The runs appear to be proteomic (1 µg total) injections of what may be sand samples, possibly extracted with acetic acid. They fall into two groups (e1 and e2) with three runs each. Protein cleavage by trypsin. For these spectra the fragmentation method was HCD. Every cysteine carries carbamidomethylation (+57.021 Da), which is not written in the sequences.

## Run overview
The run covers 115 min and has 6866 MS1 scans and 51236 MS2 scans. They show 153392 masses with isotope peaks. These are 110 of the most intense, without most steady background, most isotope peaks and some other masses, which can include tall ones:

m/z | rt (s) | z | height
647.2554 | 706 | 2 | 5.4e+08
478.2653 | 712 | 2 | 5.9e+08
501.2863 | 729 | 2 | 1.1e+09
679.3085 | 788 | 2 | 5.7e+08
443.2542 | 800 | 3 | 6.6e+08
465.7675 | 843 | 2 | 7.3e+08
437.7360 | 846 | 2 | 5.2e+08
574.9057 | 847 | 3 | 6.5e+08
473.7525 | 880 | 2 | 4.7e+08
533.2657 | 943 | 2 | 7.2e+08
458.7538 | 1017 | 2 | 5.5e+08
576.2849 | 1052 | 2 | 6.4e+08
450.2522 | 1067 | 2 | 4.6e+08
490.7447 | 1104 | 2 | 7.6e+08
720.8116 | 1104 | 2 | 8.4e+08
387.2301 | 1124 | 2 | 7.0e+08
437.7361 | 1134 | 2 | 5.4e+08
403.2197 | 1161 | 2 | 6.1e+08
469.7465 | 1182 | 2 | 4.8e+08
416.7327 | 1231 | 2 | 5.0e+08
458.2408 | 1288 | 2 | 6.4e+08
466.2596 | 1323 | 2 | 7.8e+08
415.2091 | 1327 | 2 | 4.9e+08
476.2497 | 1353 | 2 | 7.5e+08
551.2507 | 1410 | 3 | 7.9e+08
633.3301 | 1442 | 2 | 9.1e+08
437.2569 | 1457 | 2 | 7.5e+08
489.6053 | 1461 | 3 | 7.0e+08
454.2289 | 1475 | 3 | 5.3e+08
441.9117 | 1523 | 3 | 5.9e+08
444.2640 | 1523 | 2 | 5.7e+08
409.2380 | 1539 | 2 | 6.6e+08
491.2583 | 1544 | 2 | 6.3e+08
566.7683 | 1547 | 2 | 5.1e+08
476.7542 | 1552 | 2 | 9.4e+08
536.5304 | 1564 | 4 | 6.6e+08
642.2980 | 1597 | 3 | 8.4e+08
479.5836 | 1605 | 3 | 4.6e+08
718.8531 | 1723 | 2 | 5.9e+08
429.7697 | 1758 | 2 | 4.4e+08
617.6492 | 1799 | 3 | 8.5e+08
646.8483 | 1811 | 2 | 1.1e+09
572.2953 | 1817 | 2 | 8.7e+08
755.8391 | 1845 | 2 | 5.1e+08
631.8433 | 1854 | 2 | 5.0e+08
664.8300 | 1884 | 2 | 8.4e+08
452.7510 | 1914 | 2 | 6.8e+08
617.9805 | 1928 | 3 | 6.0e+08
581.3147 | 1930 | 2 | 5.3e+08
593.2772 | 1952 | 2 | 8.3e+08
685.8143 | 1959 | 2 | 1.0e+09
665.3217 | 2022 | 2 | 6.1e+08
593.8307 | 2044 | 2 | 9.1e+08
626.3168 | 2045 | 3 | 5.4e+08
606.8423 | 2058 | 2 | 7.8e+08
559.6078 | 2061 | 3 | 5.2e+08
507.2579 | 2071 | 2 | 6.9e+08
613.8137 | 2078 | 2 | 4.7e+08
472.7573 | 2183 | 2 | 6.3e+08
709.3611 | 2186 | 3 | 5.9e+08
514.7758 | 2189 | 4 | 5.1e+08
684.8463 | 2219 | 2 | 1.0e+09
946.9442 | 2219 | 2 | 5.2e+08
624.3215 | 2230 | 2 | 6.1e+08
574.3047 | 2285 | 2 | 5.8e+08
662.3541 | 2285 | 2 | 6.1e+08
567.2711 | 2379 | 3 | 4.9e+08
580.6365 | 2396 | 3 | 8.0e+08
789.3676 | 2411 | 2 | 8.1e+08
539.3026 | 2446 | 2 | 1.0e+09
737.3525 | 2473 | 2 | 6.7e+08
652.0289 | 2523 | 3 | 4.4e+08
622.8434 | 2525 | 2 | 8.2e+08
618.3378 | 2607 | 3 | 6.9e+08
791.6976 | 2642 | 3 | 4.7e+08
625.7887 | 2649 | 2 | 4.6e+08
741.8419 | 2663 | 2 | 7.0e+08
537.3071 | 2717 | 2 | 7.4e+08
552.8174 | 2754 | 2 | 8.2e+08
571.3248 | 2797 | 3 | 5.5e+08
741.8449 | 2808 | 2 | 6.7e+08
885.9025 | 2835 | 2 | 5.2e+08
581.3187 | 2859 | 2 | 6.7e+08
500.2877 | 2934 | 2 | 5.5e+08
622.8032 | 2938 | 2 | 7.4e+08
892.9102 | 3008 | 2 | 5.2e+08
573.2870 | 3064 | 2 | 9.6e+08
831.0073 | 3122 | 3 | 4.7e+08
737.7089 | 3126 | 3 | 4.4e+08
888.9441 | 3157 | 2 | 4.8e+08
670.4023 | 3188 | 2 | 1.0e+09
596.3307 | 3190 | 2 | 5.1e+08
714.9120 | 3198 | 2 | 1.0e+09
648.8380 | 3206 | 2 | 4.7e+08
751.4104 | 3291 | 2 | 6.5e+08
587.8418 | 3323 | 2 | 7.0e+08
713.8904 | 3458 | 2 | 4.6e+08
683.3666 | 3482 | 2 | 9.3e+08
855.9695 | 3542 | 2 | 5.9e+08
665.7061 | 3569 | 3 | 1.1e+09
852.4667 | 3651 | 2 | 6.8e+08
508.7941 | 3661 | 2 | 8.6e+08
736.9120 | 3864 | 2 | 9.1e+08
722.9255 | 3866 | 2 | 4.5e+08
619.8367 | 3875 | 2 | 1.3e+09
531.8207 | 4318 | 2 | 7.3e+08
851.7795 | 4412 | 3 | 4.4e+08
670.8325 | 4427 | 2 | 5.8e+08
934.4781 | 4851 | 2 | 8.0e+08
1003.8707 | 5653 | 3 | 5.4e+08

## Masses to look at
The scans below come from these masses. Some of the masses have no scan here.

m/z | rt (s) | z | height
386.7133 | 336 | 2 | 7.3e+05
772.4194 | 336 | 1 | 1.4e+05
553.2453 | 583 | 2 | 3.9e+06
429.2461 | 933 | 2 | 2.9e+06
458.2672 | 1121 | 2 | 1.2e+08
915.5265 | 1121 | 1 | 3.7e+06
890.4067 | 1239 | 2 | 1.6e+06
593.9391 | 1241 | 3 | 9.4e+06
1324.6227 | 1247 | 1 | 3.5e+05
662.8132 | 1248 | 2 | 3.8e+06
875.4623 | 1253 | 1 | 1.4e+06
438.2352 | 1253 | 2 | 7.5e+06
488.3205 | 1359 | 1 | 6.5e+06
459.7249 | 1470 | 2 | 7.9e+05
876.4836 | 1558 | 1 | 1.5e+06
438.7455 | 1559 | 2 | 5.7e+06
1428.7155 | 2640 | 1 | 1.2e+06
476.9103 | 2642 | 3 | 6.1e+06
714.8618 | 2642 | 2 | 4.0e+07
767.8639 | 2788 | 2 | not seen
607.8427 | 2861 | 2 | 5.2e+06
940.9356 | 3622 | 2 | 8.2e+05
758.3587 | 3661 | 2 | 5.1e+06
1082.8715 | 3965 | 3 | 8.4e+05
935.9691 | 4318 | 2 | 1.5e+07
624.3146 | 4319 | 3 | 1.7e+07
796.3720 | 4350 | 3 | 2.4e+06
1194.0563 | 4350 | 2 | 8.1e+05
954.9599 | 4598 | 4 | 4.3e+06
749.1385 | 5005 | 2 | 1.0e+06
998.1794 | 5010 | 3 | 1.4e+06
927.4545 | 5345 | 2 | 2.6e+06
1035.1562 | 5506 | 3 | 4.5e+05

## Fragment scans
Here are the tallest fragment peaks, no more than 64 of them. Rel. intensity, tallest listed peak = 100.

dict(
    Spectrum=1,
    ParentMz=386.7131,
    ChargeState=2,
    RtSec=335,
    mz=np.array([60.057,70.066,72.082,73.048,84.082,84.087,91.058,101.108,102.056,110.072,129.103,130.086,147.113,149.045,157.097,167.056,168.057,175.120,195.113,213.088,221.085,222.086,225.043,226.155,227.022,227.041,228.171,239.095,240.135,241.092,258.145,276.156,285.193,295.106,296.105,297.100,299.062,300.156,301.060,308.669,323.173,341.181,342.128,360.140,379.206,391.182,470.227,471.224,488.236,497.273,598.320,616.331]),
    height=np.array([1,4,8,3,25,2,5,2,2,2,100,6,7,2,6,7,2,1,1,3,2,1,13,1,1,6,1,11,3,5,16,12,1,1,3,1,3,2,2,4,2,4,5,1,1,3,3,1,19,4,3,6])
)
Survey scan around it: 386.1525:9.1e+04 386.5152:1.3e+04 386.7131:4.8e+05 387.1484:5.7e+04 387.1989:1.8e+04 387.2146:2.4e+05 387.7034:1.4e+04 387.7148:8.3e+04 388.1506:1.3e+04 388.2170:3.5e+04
Annotated peaks: {"147.113": "y1", "276.156": "y2", "391.182": "y3", "488.236": "y4", "616.331": "y5", "308.669": "y5^2", "157.097": "b2", "285.193": "b3", "497.273": "b5", "130.086": "y1-NH3", "258.145": "y2-H2O", "470.227": "y4-H2O", "598.320": "y5-H2O", "300.156": "y5-NH3^2", "240.135": "b5-H2O^2", "129.103": "a2", "213.088": "int(PD)", "226.155": "int(KP)", "228.171": "int(VK)", "341.181": "int(KPD)", "342.128": "int(PDE)", "70.066": "imm. P", "72.082": "imm. V", "84.082": "imm. K-NH3", "101.108": "imm. K", "102.056": "imm. E"}
Putative IDs: {"GVKPDEK": "high, 95%"}

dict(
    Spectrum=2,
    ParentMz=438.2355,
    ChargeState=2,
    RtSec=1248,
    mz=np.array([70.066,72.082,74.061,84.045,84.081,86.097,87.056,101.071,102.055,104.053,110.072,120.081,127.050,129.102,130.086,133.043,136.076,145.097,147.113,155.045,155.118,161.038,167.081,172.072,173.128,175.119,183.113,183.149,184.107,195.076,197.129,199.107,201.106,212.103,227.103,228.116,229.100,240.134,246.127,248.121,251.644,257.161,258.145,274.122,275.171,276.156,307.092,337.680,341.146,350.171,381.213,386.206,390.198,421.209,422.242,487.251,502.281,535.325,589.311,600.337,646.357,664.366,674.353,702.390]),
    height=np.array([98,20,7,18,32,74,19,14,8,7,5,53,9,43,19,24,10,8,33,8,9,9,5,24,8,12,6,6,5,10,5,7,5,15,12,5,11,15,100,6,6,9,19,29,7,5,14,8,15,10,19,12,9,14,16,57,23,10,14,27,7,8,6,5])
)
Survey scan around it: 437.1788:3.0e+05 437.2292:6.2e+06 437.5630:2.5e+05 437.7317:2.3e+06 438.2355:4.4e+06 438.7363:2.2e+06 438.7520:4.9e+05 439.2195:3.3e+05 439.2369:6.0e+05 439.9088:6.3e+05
Annotated peaks: {"147.113": "y1", "275.171": "y2", "422.242": "y3", "535.325": "y4", "664.366": "y5", "381.213": "y6^2", "212.103": "b2", "341.146": "b3", "129.102": "y1-H2O", "130.086": "y1-NH3", "257.161": "y2-H2O", "258.145": "y2-NH3", "646.357": "y5-H2O", "195.076": "b2-NH3", "87.056": "a1", "184.107": "a2", "70.066": "imm. P", "84.045": "imm. E-H2O", "84.081": "imm. K-NH3", "86.097": "imm. L/I", "101.071": "imm. Q", "102.055": "imm. E", "120.081": "imm. F"}
Putative IDs: {"NPEIFQK": "very high, 99%"}

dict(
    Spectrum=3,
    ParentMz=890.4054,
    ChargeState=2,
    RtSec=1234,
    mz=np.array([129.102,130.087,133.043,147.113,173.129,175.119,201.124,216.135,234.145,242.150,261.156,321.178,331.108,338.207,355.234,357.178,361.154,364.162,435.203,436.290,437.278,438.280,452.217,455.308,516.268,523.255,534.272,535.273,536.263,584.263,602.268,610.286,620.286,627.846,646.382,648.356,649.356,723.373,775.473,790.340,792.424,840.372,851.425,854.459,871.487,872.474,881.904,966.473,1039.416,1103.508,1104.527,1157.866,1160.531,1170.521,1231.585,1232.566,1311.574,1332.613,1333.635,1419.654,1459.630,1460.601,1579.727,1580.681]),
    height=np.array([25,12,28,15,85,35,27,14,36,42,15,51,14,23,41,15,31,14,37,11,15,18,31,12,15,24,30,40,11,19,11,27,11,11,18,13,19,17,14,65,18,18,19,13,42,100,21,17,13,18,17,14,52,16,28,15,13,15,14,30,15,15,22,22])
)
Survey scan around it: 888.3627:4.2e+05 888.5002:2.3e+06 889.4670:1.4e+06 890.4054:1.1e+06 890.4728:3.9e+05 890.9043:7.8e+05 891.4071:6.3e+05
Annotated peaks: {"147.113": "y1", "234.145": "y2", "321.178": "y3", "452.217": "y4", "523.255": "y5", "610.286": "y6", "723.373": "y7", "851.425": "y8", "1103.508": "y10", "1160.531": "y11", "1231.585": "y12", "1332.613": "y13", "1419.654": "y14", "790.340": "y15^2", "201.124": "b2", "361.154": "b3", "1170.521": "b11", "1459.630": "b14", "129.102": "y1-H2O", "130.087": "y1-NH3", "216.135": "y2-H2O", "1039.416": "b10-H2O", "1311.574": "b13-NH3", "173.129": "a2", "242.150": "int(QL)", "357.178": "int(DQL)", "133.043": "imm. C(cam)"}
Putative IDs: {"TVCSTAGHDQLSAMSSK": "very high, 99%"}

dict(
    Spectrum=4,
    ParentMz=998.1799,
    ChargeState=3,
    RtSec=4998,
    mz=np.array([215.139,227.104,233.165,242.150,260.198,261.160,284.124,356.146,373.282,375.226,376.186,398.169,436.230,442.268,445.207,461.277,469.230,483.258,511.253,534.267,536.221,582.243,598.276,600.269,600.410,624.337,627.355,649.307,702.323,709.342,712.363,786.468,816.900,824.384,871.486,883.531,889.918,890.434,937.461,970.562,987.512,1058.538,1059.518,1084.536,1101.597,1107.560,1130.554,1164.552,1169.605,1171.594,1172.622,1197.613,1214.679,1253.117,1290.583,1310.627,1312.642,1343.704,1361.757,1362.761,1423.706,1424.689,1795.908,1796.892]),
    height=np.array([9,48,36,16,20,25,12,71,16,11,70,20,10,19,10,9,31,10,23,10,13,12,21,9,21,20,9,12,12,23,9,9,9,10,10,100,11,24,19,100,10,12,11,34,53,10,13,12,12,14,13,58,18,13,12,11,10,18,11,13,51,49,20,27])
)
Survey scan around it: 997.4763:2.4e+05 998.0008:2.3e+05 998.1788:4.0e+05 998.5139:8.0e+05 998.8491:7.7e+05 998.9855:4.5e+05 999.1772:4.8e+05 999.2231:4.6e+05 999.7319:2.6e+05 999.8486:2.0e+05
Annotated peaks: {"260.198": "y2", "373.282": "y3", "600.410": "y5", "786.468": "y7", "883.531": "y8", "442.268": "y8^2", "970.562": "y9", "1101.597": "y10", "1214.679": "y11", "1343.704": "y12", "1795.908": "y16", "1172.622": "y21^2", "261.160": "b2", "376.186": "b3", "649.307": "b5", "890.434": "b7", "1084.536": "b9", "1197.613": "b10", "1423.706": "b12", "712.363": "b12^2", "889.918": "b15^2", "1310.627": "b23^2", "1107.560": "y20-NH3^2", "816.900": "b14-NH3^2", "937.461": "b16-H2O^2", "1130.554": "b20-H2O^2", "233.165": "a2", "227.104": "int(PE)", "242.150": "int(LQ)", "284.124": "int(PAD)", "356.146": "int(EPE)", "398.169": "int(PADN)", "436.230": "int(LQGH)", "469.230": "int(PEEL)", "511.253": "int(PADNI)", "536.221": "int(FDIC)", "582.243": "int(PEPEE)", "600.269": "int(PEELM)", "624.337": "int(PADNIL)"}
Putative IDs: {"IFDICLQGHLPEPEELMSPADNILLK": "very high, 99%"}

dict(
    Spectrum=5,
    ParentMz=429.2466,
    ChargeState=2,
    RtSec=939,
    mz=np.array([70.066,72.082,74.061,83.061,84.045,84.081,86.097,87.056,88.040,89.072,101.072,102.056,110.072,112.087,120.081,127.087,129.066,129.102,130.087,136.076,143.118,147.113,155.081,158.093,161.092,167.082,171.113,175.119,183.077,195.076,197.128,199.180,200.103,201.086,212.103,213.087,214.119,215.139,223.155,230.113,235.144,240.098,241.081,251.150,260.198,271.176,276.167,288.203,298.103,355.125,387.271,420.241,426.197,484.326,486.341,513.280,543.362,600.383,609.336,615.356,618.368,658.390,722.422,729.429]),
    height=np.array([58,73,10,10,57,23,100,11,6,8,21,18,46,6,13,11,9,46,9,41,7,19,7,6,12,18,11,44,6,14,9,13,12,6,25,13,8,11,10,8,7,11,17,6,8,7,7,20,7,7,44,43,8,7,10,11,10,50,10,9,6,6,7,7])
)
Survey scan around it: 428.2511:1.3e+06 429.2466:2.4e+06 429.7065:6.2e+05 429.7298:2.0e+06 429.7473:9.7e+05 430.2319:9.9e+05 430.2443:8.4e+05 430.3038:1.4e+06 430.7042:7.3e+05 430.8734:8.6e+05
Annotated peaks: {"175.119": "y1", "288.203": "y2", "387.271": "y3", "486.341": "y4", "543.362": "y5", "600.383": "y6", "729.429": "y7", "158.093": "y1-NH3", "271.176": "y2-NH3", "240.098": "b2-H2O", "241.081": "b2-NH3", "298.103": "b3-NH3", "355.125": "b4-NH3", "101.072": "a1", "230.113": "a2", "420.241": "precursor-H2O^2", "214.119": "int(GGV)", "72.082": "imm. V", "84.045": "imm. E-H2O", "86.097": "imm. L/I", "102.056": "imm. E", "112.087": "imm. R-NH3"}
Putative IDs: {"QEGGVVLR": "very high, 99%"}

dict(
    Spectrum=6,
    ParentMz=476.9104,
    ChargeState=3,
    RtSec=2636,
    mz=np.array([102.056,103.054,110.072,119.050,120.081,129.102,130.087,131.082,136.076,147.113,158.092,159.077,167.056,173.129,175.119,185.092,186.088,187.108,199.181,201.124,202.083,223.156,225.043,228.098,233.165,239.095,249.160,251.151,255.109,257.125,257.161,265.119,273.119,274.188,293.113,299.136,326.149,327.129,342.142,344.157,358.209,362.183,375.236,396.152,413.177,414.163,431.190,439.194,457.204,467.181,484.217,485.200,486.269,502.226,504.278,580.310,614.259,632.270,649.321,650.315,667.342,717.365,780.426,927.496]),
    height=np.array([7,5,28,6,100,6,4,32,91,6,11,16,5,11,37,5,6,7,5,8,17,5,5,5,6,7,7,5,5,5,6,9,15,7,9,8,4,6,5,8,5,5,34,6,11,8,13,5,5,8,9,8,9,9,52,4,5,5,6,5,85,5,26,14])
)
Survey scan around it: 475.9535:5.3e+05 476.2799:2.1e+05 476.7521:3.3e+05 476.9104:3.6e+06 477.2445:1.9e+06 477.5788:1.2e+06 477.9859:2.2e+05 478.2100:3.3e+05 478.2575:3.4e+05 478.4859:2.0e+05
Annotated peaks: {"175.119": "y1", "274.188": "y2", "375.236": "y3", "504.278": "y4", "667.342": "y5", "780.426": "y6", "927.496": "y7", "159.077": "b2", "431.190": "b5", "502.226": "b6", "158.092": "y1-NH3", "257.161": "y2-NH3", "358.209": "y3-NH3", "486.269": "y4-H2O", "650.315": "y5-NH3", "228.098": "b3-H2O", "342.142": "b4-H2O", "413.177": "b5-H2O", "414.163": "b5-NH3", "484.217": "b6-H2O", "485.200": "b6-NH3", "632.270": "b7-NH3", "131.082": "a2", "173.129": "int(TV-CO)", "186.088": "int(NA)", "201.124": "int(TV)", "202.083": "int(SN)", "255.109": "int(ASN-H2O)", "257.125": "int(NAA)", "265.119": "int(YE-CO)", "273.119": "int(ASN)", "293.113": "int(YE)", "344.157": "int(ASNA)", "102.056": "imm. E", "120.081": "imm. F", "136.076": "imm. Y"}
Putative IDs: {"SASNAAFLYETVR": "very high, 99%"}

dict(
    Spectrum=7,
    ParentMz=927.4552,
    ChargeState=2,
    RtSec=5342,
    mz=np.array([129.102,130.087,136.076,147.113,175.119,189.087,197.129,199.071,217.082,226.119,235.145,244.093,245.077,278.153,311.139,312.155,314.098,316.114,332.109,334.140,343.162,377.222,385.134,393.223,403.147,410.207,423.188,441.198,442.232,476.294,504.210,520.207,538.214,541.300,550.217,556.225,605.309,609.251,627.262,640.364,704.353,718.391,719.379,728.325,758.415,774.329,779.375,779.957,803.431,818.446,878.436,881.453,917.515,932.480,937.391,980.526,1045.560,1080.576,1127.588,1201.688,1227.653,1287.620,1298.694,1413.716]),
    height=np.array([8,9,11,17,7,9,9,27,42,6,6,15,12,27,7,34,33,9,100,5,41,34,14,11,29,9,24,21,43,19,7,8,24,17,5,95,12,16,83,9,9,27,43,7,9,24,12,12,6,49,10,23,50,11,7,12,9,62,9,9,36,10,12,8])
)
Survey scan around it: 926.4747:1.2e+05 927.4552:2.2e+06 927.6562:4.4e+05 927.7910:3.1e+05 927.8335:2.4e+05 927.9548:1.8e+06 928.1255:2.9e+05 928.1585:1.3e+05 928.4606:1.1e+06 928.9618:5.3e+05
Annotated peaks: {"147.113": "y1", "278.153": "y2", "377.222": "y3", "476.294": "y4", "719.379": "y6", "818.446": "y7", "917.515": "y8", "1080.576": "y9", "1227.653": "y10", "1298.694": "y11", "1413.716": "y12", "312.155": "b3", "441.198": "b4", "556.225": "b5", "627.262": "b6", "774.329": "b7", "937.391": "b8", "129.102": "y1-H2O", "130.087": "y1-NH3", "423.188": "b4-H2O", "538.214": "b5-H2O", "609.251": "b6-H2O", "197.129": "a2", "189.087": "int(SE-CO)", "199.071": "int(SE-H2O)", "217.082": "int(SE)", "244.093": "int(NE)", "245.077": "int(ED)", "311.139": "int(FY)", "314.098": "int(SED-H2O)", "316.114": "int(EDA)", "332.109": "int(SED)", "334.140": "int(DAF)", "343.162": "int(VNE)", "403.147": "int(SEDA)", "410.207": "int(FYV)", "442.232": "int(VVNE)", "136.076": "imm. Y"}
Putative IDs: {"(-17.03)-QISEDAFYVVNEVVMK": "very high, 99%"}

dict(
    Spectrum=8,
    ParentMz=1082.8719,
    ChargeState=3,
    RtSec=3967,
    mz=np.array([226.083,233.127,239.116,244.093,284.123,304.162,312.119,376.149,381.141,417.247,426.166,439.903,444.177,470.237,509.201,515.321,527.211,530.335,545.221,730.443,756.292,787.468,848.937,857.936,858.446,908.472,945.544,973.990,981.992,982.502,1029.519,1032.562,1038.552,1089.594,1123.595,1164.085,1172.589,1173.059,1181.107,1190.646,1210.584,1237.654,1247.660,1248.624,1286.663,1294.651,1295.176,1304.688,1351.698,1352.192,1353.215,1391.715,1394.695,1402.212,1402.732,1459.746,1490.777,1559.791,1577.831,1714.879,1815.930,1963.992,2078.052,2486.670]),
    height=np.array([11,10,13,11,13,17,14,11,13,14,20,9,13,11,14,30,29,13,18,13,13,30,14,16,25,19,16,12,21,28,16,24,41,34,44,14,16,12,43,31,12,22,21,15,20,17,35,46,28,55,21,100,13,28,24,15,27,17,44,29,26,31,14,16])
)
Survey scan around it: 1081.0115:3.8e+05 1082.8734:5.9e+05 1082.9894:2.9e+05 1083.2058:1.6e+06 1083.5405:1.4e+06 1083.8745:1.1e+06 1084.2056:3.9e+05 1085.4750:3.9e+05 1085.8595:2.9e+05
Annotated peaks: {"304.162": "y2", "417.247": "y3", "530.335": "y4", "730.443": "y6", "787.468": "y7", "945.544": "y9", "1032.562": "y10", "1089.594": "y11", "1190.646": "y12", "1247.660": "y13", "1304.688": "y14", "1391.715": "y15", "1490.777": "y16", "1577.831": "y17", "1714.879": "y18", "857.936": "y18^2", "1815.930": "y19", "908.472": "y19^2", "981.992": "y20^2", "1038.552": "y21^2", "1123.595": "y23^2", "1181.107": "y24^2", "1237.654": "y25^2", "1294.651": "y26^2", "1351.698": "y27^2", "1402.212": "y28^2", "444.177": "b4", "545.221": "b5", "1286.663": "y14-H2O", "1559.791": "y17-H2O", "848.937": "y18-H2O^2", "1029.519": "y21-H2O^2", "1172.589": "y24-NH3^2", "312.119": "b3-H2O", "426.166": "b4-H2O", "527.211": "b5-H2O", "756.292": "b7-NH3", "226.083": "int(EN-H2O)", "239.116": "int(TH)", "244.093": "int(EN)", "982.502": "y20^2 M+1", "1352.192": "y27^2 M+1"}
Putative IDs: {"EAENTNNLDGILFTHSVSGGTGSGTGSLLLER": "very high, 99%"}

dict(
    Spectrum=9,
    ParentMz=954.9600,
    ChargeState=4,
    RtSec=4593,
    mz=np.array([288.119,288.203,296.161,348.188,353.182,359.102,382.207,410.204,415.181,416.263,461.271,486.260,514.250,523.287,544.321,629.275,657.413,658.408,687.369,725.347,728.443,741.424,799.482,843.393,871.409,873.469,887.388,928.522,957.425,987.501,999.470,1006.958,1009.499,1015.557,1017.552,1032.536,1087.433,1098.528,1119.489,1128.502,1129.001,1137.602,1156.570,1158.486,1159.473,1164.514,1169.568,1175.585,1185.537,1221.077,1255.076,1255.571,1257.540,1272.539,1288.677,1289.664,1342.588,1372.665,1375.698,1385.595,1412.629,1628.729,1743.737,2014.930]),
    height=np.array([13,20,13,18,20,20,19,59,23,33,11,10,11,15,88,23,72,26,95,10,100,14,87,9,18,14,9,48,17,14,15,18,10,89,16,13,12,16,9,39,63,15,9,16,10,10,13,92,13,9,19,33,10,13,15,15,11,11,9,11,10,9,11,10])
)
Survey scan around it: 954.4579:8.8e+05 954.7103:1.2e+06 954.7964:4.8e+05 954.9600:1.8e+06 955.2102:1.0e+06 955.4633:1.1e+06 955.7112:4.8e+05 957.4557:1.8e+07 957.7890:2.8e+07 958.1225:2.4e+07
Annotated peaks: {"288.203": "y2", "416.263": "y3", "544.321": "y4", "657.413": "y5", "728.443": "y6", "799.482": "y7", "928.522": "y8", "1015.557": "y9", "1175.585": "y10", "1288.677": "y11", "1375.698": "y12", "415.181": "b4", "514.250": "b5", "629.275": "b6", "871.409": "b8", "999.470": "b9", "1098.528": "b10", "1169.568": "b11", "957.425": "b17^2", "1006.958": "b18^2", "1128.502": "b21^2", "1119.489": "b21-H2O^2", "1255.076": "b24-H2O^2", "1255.571": "b24-NH3^2", "486.260": "a5", "288.119": "int(SEA)", "1129.001": "b21^2 M+1"}
Putative IDs: {"LGEDVDLEQVANECHGFVGADLASLCSEAAIQQIR at M+2": "very high, 99%"}

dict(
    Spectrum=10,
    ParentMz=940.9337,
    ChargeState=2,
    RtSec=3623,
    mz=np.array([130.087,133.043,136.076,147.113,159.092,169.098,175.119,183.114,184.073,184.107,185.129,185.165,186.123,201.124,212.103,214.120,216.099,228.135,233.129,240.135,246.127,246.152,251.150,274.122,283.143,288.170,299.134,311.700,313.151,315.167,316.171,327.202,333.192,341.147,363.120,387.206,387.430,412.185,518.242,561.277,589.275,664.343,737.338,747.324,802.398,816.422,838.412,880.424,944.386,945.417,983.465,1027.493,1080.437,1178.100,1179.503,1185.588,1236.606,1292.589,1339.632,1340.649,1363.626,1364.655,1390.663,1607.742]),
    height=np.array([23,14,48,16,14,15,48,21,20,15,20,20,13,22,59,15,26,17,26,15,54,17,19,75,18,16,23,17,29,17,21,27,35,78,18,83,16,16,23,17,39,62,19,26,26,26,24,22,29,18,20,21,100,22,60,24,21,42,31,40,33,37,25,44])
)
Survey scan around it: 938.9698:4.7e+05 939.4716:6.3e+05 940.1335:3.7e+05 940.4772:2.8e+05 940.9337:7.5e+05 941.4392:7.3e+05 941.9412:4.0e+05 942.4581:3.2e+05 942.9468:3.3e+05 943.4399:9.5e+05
Annotated peaks: {"147.113": "y1", "1080.437": "y11", "1179.503": "y12", "1292.589": "y13", "1363.626": "y14", "1607.742": "y16", "274.122": "b2", "387.206": "b3", "518.242": "b4", "130.087": "y1-NH3", "133.043": "a1", "246.127": "a2", "214.120": "int(VGG)", "316.171": "int(LMA)", "327.202": "int(LVGG)"}
Putative IDs: {"CLLMALVGGNDNSSNGMK": "high, 90%"}

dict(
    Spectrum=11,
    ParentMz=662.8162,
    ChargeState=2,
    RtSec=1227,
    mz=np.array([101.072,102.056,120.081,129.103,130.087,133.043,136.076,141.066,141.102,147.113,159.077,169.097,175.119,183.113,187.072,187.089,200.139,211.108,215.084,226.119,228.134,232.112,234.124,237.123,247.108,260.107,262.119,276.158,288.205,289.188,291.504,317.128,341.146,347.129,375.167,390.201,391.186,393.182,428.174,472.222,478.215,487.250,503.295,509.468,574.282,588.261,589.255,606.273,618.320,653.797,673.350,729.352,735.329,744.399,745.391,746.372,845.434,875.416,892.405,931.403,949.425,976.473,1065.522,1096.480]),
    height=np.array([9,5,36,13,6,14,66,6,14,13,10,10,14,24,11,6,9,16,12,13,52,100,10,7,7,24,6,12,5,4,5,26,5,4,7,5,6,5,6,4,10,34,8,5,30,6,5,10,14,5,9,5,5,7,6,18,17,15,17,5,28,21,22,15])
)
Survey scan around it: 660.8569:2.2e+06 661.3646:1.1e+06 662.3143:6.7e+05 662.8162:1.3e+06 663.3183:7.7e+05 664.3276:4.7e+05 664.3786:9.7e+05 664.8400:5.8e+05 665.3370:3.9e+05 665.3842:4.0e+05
Annotated peaks: {"147.113": "y1", "390.201": "y3", "487.250": "y4", "574.282": "y5", "673.350": "y6", "744.399": "y7", "845.434": "y8", "1065.522": "y10", "260.107": "b2", "317.128": "b3", "129.103": "y1-H2O", "130.087": "y1-NH3", "133.043": "a1", "232.112": "a2", "226.119": "int(PQ)", "341.146": "int(PQD)", "101.072": "imm. Q", "136.076": "imm. Y"}
Putative IDs: {"CVGYTAVSPQDK": "very high, 99%"}

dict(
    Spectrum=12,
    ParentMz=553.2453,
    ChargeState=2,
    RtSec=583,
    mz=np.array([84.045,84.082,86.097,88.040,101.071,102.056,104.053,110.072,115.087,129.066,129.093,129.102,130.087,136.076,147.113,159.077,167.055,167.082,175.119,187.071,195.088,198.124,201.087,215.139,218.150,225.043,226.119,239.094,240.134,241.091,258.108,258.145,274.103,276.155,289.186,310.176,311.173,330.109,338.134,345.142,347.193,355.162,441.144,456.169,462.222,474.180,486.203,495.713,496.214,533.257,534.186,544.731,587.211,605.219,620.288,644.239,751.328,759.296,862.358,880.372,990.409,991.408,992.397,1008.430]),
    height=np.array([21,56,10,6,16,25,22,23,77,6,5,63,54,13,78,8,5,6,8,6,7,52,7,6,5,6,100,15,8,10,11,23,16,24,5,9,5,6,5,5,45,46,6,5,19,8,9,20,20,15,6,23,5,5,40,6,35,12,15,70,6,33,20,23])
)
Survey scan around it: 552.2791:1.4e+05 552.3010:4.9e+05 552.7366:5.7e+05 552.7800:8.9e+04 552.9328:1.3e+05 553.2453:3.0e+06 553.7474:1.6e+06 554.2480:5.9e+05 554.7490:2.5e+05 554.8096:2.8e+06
Annotated peaks: {"147.113": "y1", "276.155": "y2", "347.193": "y3", "462.222": "y4", "533.257": "y5", "620.288": "y6", "751.328": "y7", "880.372": "y8", "1008.430": "y9", "226.119": "b2", "355.162": "b3", "486.203": "b4", "759.296": "b7", "129.102": "y1-H2O", "130.087": "y1-NH3", "258.145": "y2-H2O", "862.358": "y8-H2O", "991.408": "y9-NH3", "495.713": "y9-H2O^2", "338.134": "b3-NH3", "198.124": "a2", "544.731": "precursor-NH3^2", "159.077": "int(SA)", "187.071": "int(AD)", "201.087": "int(AE)", "258.108": "int(QE)", "274.103": "int(SAD)", "345.142": "int(SADA)", "84.045": "imm. E-H2O", "84.082": "imm. K-NH3", "88.040": "imm. D", "101.071": "imm. Q", "102.056": "imm. E", "104.053": "imm. M", "496.214": "y9-H2O^2 M+1"}
Putative IDs: {"PQEMSADAEK": "very high, 99%"}

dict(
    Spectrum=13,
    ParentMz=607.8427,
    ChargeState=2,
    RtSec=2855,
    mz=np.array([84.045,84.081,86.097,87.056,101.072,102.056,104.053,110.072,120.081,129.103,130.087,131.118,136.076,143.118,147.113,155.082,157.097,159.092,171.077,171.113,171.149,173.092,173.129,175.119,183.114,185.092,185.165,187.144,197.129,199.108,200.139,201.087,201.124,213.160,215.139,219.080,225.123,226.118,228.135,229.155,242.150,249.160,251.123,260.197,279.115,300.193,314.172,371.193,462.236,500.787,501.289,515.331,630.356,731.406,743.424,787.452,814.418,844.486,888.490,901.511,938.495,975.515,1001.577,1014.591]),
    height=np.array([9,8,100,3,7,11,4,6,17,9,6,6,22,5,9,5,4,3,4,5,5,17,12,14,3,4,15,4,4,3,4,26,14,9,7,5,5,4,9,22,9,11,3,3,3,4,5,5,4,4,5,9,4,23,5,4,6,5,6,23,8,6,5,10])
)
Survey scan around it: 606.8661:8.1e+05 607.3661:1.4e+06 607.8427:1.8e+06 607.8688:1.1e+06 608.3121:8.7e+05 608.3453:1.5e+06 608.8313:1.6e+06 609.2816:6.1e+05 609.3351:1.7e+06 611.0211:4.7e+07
Annotated peaks: {"175.119": "y1", "515.331": "y4", "630.356": "y5", "731.406": "y6", "844.486": "y7", "901.511": "y8", "1014.591": "y9", "201.087": "b2", "314.172": "b3", "371.193": "b4", "173.092": "a2", "143.118": "int(LG-CO)", "171.113": "int(LG)", "187.144": "int(IT-CO)", "197.129": "int(IT-H2O)", "200.139": "int(NL-CO)", "215.139": "int(IT)", "228.135": "int(NL)", "84.045": "imm. E-H2O", "86.097": "imm. L/I", "87.056": "imm. N", "102.056": "imm. E"}
Putative IDs: {"AELGITDNLIR": "very high, 99%"}

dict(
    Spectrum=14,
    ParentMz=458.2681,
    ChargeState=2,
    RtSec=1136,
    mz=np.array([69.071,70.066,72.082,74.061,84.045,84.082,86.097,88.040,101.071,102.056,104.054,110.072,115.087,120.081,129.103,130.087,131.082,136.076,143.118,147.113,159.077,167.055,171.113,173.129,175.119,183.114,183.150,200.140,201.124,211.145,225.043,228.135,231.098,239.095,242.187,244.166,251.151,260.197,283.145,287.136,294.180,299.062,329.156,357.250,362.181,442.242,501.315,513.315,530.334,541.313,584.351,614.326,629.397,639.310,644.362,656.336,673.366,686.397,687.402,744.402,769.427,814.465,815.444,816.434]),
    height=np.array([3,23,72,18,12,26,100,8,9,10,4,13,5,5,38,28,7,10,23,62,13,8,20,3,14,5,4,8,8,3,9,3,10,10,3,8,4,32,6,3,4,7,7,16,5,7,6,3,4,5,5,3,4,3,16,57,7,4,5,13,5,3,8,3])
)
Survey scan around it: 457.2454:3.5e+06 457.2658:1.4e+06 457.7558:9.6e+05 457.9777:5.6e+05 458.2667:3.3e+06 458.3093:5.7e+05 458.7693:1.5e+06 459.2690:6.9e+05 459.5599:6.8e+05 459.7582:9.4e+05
Annotated peaks: {"147.113": "y1", "260.197": "y2", "329.156": "b3", "442.242": "b4", "541.313": "b5", "656.336": "b6", "769.427": "b7", "129.103": "y1-H2O", "130.087": "y1-NH3", "242.187": "y2-H2O", "639.310": "b6-NH3", "513.315": "a5", "72.082": "imm. V", "84.082": "imm. K-NH3", "86.097": "imm. L/I", "88.040": "imm. D"}
Putative IDs: {"RGDLVDIK": "very high, 98%"}

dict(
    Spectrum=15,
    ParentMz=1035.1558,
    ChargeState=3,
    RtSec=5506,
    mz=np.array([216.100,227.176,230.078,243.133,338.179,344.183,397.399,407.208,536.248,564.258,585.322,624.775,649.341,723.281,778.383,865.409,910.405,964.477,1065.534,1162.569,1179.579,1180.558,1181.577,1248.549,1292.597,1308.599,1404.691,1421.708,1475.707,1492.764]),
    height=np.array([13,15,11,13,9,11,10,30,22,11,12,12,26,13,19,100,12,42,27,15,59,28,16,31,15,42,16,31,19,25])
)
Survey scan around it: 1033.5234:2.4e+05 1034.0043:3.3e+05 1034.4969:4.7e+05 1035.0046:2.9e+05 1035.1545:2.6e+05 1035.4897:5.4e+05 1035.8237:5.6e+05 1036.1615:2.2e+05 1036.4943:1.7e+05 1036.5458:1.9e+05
Annotated peaks: {"407.208": "y3", "536.248": "y4", "649.341": "y5", "778.383": "y6", "865.409": "y7", "964.477": "y8", "1065.534": "y9", "1179.579": "y10", "1308.599": "y11", "1421.708": "y12", "1492.764": "y13", "227.176": "b2", "1248.549": "b11", "1162.569": "y10-NH3", "1404.691": "y12-NH3", "1475.707": "y13-NH3", "216.100": "int(NT)", "243.133": "int(LE)", "344.183": "int(LET)"}
Putative IDs: {"LLMDSESTQNEYSLALENTVSELETMR": "high, 90%"}

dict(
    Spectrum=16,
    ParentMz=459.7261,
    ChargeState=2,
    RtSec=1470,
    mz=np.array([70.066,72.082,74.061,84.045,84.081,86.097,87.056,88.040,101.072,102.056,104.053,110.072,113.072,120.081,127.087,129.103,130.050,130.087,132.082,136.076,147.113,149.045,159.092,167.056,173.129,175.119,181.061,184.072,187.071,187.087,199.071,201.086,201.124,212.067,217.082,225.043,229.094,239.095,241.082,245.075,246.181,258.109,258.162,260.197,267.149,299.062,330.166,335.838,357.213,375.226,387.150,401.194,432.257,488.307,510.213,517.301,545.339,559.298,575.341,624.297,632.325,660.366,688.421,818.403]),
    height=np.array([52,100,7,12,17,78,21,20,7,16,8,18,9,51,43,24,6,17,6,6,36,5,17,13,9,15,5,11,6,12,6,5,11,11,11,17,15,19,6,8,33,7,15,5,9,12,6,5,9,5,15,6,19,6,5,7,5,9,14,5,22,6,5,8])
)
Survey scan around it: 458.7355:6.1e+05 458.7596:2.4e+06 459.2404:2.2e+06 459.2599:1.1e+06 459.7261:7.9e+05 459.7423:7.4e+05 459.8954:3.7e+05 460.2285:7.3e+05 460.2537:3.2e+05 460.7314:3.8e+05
Annotated peaks: {"147.113": "y1", "260.197": "y2", "375.226": "y3", "545.339": "y5", "245.075": "b2", "129.103": "y1-H2O", "130.087": "y1-NH3", "357.213": "y3-H2O", "102.056": "a1", "217.082": "a2", "72.082": "imm. V", "84.045": "imm. E-H2O", "84.081": "imm. K-NH3", "86.097": "imm. L/I", "88.040": "imm. D"}
Putative IDs: {"EDEVADLK": "high, 85%"}

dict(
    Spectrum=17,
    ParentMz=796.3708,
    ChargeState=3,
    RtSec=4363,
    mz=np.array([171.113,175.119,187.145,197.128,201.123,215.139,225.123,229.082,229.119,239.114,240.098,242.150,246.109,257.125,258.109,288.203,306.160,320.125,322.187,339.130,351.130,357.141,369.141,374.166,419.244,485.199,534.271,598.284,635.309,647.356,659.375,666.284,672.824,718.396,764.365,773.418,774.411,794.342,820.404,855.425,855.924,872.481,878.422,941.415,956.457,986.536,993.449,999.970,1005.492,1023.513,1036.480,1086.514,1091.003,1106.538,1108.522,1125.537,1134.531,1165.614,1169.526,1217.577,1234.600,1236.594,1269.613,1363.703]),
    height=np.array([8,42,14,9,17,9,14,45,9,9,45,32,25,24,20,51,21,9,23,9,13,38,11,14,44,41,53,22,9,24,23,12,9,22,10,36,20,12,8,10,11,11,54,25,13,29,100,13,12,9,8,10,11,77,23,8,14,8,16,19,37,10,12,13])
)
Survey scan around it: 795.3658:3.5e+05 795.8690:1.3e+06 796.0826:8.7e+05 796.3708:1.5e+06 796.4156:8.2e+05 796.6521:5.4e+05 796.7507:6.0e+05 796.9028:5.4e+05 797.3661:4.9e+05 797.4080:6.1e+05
Annotated peaks: {"175.119": "y1", "322.187": "y2", "666.284": "y5", "794.342": "y6", "941.415": "y7", "1169.526": "y9", "878.422": "y15^2", "1086.514": "y19^2", "1036.480": "y8-H2O"}
Putative IDs: {"NTEGETISTATLDIFQNDDFR": "high, 90%"}

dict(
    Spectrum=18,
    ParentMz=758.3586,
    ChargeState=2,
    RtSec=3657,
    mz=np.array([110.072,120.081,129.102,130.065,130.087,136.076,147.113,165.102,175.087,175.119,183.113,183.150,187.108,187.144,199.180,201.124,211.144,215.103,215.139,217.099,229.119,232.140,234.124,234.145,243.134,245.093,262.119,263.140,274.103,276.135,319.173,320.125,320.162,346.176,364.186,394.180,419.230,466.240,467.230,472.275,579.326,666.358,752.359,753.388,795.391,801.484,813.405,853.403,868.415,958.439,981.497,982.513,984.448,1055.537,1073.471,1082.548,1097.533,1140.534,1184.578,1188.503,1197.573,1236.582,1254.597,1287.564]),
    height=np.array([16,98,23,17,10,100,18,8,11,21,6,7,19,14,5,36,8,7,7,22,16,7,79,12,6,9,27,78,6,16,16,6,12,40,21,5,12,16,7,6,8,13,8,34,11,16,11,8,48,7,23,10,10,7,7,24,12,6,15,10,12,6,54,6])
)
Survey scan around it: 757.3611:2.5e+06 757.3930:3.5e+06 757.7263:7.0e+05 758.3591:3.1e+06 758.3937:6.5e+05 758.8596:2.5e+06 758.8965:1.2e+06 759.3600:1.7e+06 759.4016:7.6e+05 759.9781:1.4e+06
Annotated peaks: {"175.119": "y1", "232.140": "y2", "319.173": "y3", "466.240": "y4", "579.326": "y5", "666.358": "y6", "753.388": "y7", "868.415": "y8", "981.497": "y9", "1082.548": "y10", "1197.573": "y11", "1254.597": "y12", "262.119": "b2", "1236.582": "y12-H2O", "245.093": "b2-NH3", "234.124": "a2", "183.113": "int(SL-H2O)", "187.144": "int(TL-CO)", "201.124": "int(SL)", "215.139": "int(TL)", "229.119": "int(LD)", "274.103": "int(GDT)", "320.125": "int(FGD)", "120.081": "imm. F"}
Putative IDs: {"NFGDTLDSSLFSGR": "very high, 99%"}

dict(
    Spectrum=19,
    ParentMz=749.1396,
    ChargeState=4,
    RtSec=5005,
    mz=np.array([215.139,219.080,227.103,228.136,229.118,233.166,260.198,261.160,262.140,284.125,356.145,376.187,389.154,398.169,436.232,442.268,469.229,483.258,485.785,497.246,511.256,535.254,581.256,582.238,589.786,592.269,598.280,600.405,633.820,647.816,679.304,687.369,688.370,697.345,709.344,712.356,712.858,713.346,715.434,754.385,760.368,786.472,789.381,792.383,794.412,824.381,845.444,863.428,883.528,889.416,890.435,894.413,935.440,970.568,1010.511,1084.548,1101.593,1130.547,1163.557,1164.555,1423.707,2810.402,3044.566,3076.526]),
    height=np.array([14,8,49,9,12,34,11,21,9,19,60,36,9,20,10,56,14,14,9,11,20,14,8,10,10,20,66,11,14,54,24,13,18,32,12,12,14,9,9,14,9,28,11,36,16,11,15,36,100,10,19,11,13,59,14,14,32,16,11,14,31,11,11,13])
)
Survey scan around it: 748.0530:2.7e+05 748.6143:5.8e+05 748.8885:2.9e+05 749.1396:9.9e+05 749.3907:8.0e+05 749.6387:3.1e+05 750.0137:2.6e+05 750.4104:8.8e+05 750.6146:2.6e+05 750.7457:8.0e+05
Annotated peaks: {"260.198": "y2", "600.405": "y5", "715.434": "y6", "786.472": "y7", "883.528": "y8", "442.268": "y8^2", "970.568": "y9", "485.785": "y9^2", "1101.593": "y10", "261.160": "b2", "376.187": "b3", "890.435": "b7", "1423.707": "b12", "712.356": "b12^2", "1130.547": "b20-H2O^2", "233.166": "a2", "284.125": "int(PAD)", "356.145": "int(EPE)", "398.169": "int(PADN)", "436.232": "int(LQGH)", "469.229": "int(PEEL)", "582.238": "int(PEPEE)", "712.858": "b12^2 M+1"}
Putative IDs: {"IFDICLQGHLPEPEELMSPADNILLK at M+1": "high, 90%"}

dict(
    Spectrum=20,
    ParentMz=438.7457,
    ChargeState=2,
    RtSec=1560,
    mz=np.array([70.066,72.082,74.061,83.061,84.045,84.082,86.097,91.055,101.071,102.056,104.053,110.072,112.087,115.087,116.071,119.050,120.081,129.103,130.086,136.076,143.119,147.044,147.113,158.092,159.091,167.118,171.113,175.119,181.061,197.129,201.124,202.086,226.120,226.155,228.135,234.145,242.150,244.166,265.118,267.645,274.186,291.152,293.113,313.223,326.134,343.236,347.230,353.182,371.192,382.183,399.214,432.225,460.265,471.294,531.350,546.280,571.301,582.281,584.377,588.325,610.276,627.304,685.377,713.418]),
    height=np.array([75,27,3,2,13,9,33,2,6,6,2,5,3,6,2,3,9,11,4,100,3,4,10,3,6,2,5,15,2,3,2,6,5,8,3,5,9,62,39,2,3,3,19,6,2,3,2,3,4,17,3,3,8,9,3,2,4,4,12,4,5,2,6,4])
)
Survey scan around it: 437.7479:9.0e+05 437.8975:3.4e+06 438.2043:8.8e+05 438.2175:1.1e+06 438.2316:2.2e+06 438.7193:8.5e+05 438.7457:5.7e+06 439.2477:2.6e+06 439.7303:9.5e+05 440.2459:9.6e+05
Annotated peaks: {"147.113": "y1", "244.166": "y2", "343.236": "y3", "471.294": "y5", "584.377": "y6", "713.418": "y7", "293.113": "b2", "129.103": "y1-H2O", "130.086": "y1-NH3", "226.155": "y2-H2O", "265.118": "a2", "143.119": "int(IG-CO)", "171.113": "int(IG)", "197.129": "int(VP)", "228.135": "int(GAV)", "242.150": "int(IGA)", "371.192": "int(EIGA)", "70.066": "imm. P", "72.082": "imm. V", "84.045": "imm. E-H2O", "84.082": "imm. K-NH3", "86.097": "imm. L/I", "102.056": "imm. E", "136.076": "imm. Y"}
Putative IDs: {"YEIGAVPK": "very high, 99%"}
Further peaks fit a co-eluting peptide: QNRPMPQWVR, charge 3, m/z 437.90; its peaks: y1 175.119, y2 274.186, b3 399.214, y3 460.265, y4 588.325, b5 627.304, y5 685.377

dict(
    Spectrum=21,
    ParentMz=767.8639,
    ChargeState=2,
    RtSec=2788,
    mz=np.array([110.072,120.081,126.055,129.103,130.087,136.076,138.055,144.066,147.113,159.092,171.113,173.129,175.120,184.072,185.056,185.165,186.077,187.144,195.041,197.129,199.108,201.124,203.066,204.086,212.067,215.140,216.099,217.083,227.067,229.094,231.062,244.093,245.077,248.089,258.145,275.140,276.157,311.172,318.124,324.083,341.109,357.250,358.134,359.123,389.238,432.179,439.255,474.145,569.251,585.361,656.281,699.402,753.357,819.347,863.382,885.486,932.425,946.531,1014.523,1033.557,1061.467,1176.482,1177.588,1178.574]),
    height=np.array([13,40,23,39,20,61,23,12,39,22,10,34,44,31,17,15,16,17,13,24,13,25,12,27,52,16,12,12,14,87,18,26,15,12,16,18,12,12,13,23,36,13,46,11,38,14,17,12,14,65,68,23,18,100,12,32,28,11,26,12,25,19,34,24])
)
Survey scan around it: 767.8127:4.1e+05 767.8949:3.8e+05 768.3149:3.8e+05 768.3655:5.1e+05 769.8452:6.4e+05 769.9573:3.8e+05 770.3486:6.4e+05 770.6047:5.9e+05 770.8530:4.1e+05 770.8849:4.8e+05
Annotated peaks: {"147.113": "y1", "276.157": "y2", "389.238": "y3", "585.361": "y5", "699.402": "y6", "885.486": "y7", "1014.523": "y8", "1177.588": "y9", "229.094": "b2", "358.134": "b3", "129.103": "y1-H2O", "130.087": "y1-NH3", "258.145": "y2-H2O", "212.067": "b2-NH3", "341.109": "b3-NH3", "311.172": "int(NPV)", "439.255": "int(PVLE)", "136.076": "imm. Y", "159.092": "imm. W"}
Putative IDs: {"NNEYEWNPVLEK": "very high, 99%"}

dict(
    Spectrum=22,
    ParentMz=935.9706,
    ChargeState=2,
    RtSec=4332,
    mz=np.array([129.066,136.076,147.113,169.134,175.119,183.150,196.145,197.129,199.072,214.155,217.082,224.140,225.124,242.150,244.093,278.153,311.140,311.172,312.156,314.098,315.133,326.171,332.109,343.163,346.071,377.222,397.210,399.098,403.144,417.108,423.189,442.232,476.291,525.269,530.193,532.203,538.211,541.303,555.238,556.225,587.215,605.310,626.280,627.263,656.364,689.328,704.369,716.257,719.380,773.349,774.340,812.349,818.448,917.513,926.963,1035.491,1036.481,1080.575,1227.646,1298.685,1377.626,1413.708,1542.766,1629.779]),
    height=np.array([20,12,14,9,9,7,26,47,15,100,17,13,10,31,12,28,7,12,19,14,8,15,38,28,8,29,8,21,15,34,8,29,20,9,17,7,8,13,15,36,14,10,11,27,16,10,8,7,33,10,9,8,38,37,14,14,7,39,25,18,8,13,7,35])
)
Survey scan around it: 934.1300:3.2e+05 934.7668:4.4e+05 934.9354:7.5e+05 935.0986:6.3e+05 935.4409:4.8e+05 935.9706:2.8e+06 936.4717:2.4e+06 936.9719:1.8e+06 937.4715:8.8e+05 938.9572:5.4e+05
Compared with scan 7, the neutral mass is about 17.03 Da heavier. The peaks in common include that scan's y4, y6, y7, y8, y9, y10, y11 and y12.
Annotated peaks: {"147.113": "y1", "278.153": "y2", "377.222": "y3", "476.291": "y4", "719.380": "y6", "818.448": "y7", "917.513": "y8", "1080.575": "y9", "1227.646": "y10", "1298.685": "y11", "1413.708": "y12", "1542.766": "y13", "1629.779": "y14", "242.150": "b2", "224.140": "b2-H2O", "225.124": "b2-NH3", "311.172": "b3-H2O", "312.156": "b3-NH3", "555.238": "b5-H2O", "556.225": "b5-NH3", "626.280": "b6-H2O", "627.263": "b6-NH3", "773.349": "b7-H2O", "774.340": "b7-NH3", "1377.626": "b12-H2O", "214.155": "a2", "926.963": "precursor-H2O^2", "199.072": "int(SE-H2O)", "217.082": "int(SE)", "244.093": "int(NE)", "311.140": "int(FY)", "314.098": "int(SED-H2O)", "332.109": "int(SED)", "343.163": "int(VNE)", "403.144": "int(SEDA)", "442.232": "int(VVNE)", "136.076": "imm. Y"}
Putative IDs: {"QISEDAFYVVNEVVMK": "very high, 99%"}

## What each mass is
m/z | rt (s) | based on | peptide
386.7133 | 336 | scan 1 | GVKPDEK
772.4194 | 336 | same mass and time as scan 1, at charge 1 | GVKPDEK
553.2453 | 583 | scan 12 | PQEMSADAEK
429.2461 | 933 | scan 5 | QEGGVVLR
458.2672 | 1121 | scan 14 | RGDLVDIK
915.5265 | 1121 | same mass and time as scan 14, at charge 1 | RGDLVDIK
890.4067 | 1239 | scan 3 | TVCSTAGHDQLSAMSSK
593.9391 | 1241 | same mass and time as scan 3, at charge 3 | TVCSTAGHDQLSAMSSK
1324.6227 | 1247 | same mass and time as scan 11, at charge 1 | CVGYTAVSPQDK
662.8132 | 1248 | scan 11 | CVGYTAVSPQDK
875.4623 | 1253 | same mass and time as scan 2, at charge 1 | NPEIFQK
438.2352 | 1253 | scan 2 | NPEIFQK
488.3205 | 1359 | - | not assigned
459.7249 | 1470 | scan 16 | EDEVADLK
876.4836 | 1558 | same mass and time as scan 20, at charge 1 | YEIGAVPK
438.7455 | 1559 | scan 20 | YEIGAVPK
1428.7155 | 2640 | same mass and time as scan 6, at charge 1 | SASNAAFLYETVR
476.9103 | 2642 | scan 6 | SASNAAFLYETVR
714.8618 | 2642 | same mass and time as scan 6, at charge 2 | SASNAAFLYETVR
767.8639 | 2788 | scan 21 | NNEYEWNPVLEK
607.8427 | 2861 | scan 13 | AELGITDNLIR
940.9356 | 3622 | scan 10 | CLLMALVGGNDNSSNGMK
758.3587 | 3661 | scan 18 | NFGDTLDSSLFSGR
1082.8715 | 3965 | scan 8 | EAENTNNLDGILFTHSVSGGTGSGTGSLLLER
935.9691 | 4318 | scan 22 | QISEDAFYVVNEVVMK
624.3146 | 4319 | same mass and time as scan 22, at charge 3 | QISEDAFYVVNEVVMK
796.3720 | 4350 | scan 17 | NTEGETISTATLDIFQNDDFR
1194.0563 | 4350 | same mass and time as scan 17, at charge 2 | NTEGETISTATLDIFQNDDFR
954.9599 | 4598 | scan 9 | LGEDVDLEQVANECHGFVGADLASLCSEAAIQQIR at M+2
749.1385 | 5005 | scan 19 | IFDICLQGHLPEPEELMSPADNILLK at M+1
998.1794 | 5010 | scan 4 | IFDICLQGHLPEPEELMSPADNILLK
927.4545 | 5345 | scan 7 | (-17.03)-QISEDAFYVVNEVVMK
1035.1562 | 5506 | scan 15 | LLMDSESTQNEYSLALENTVSELETMR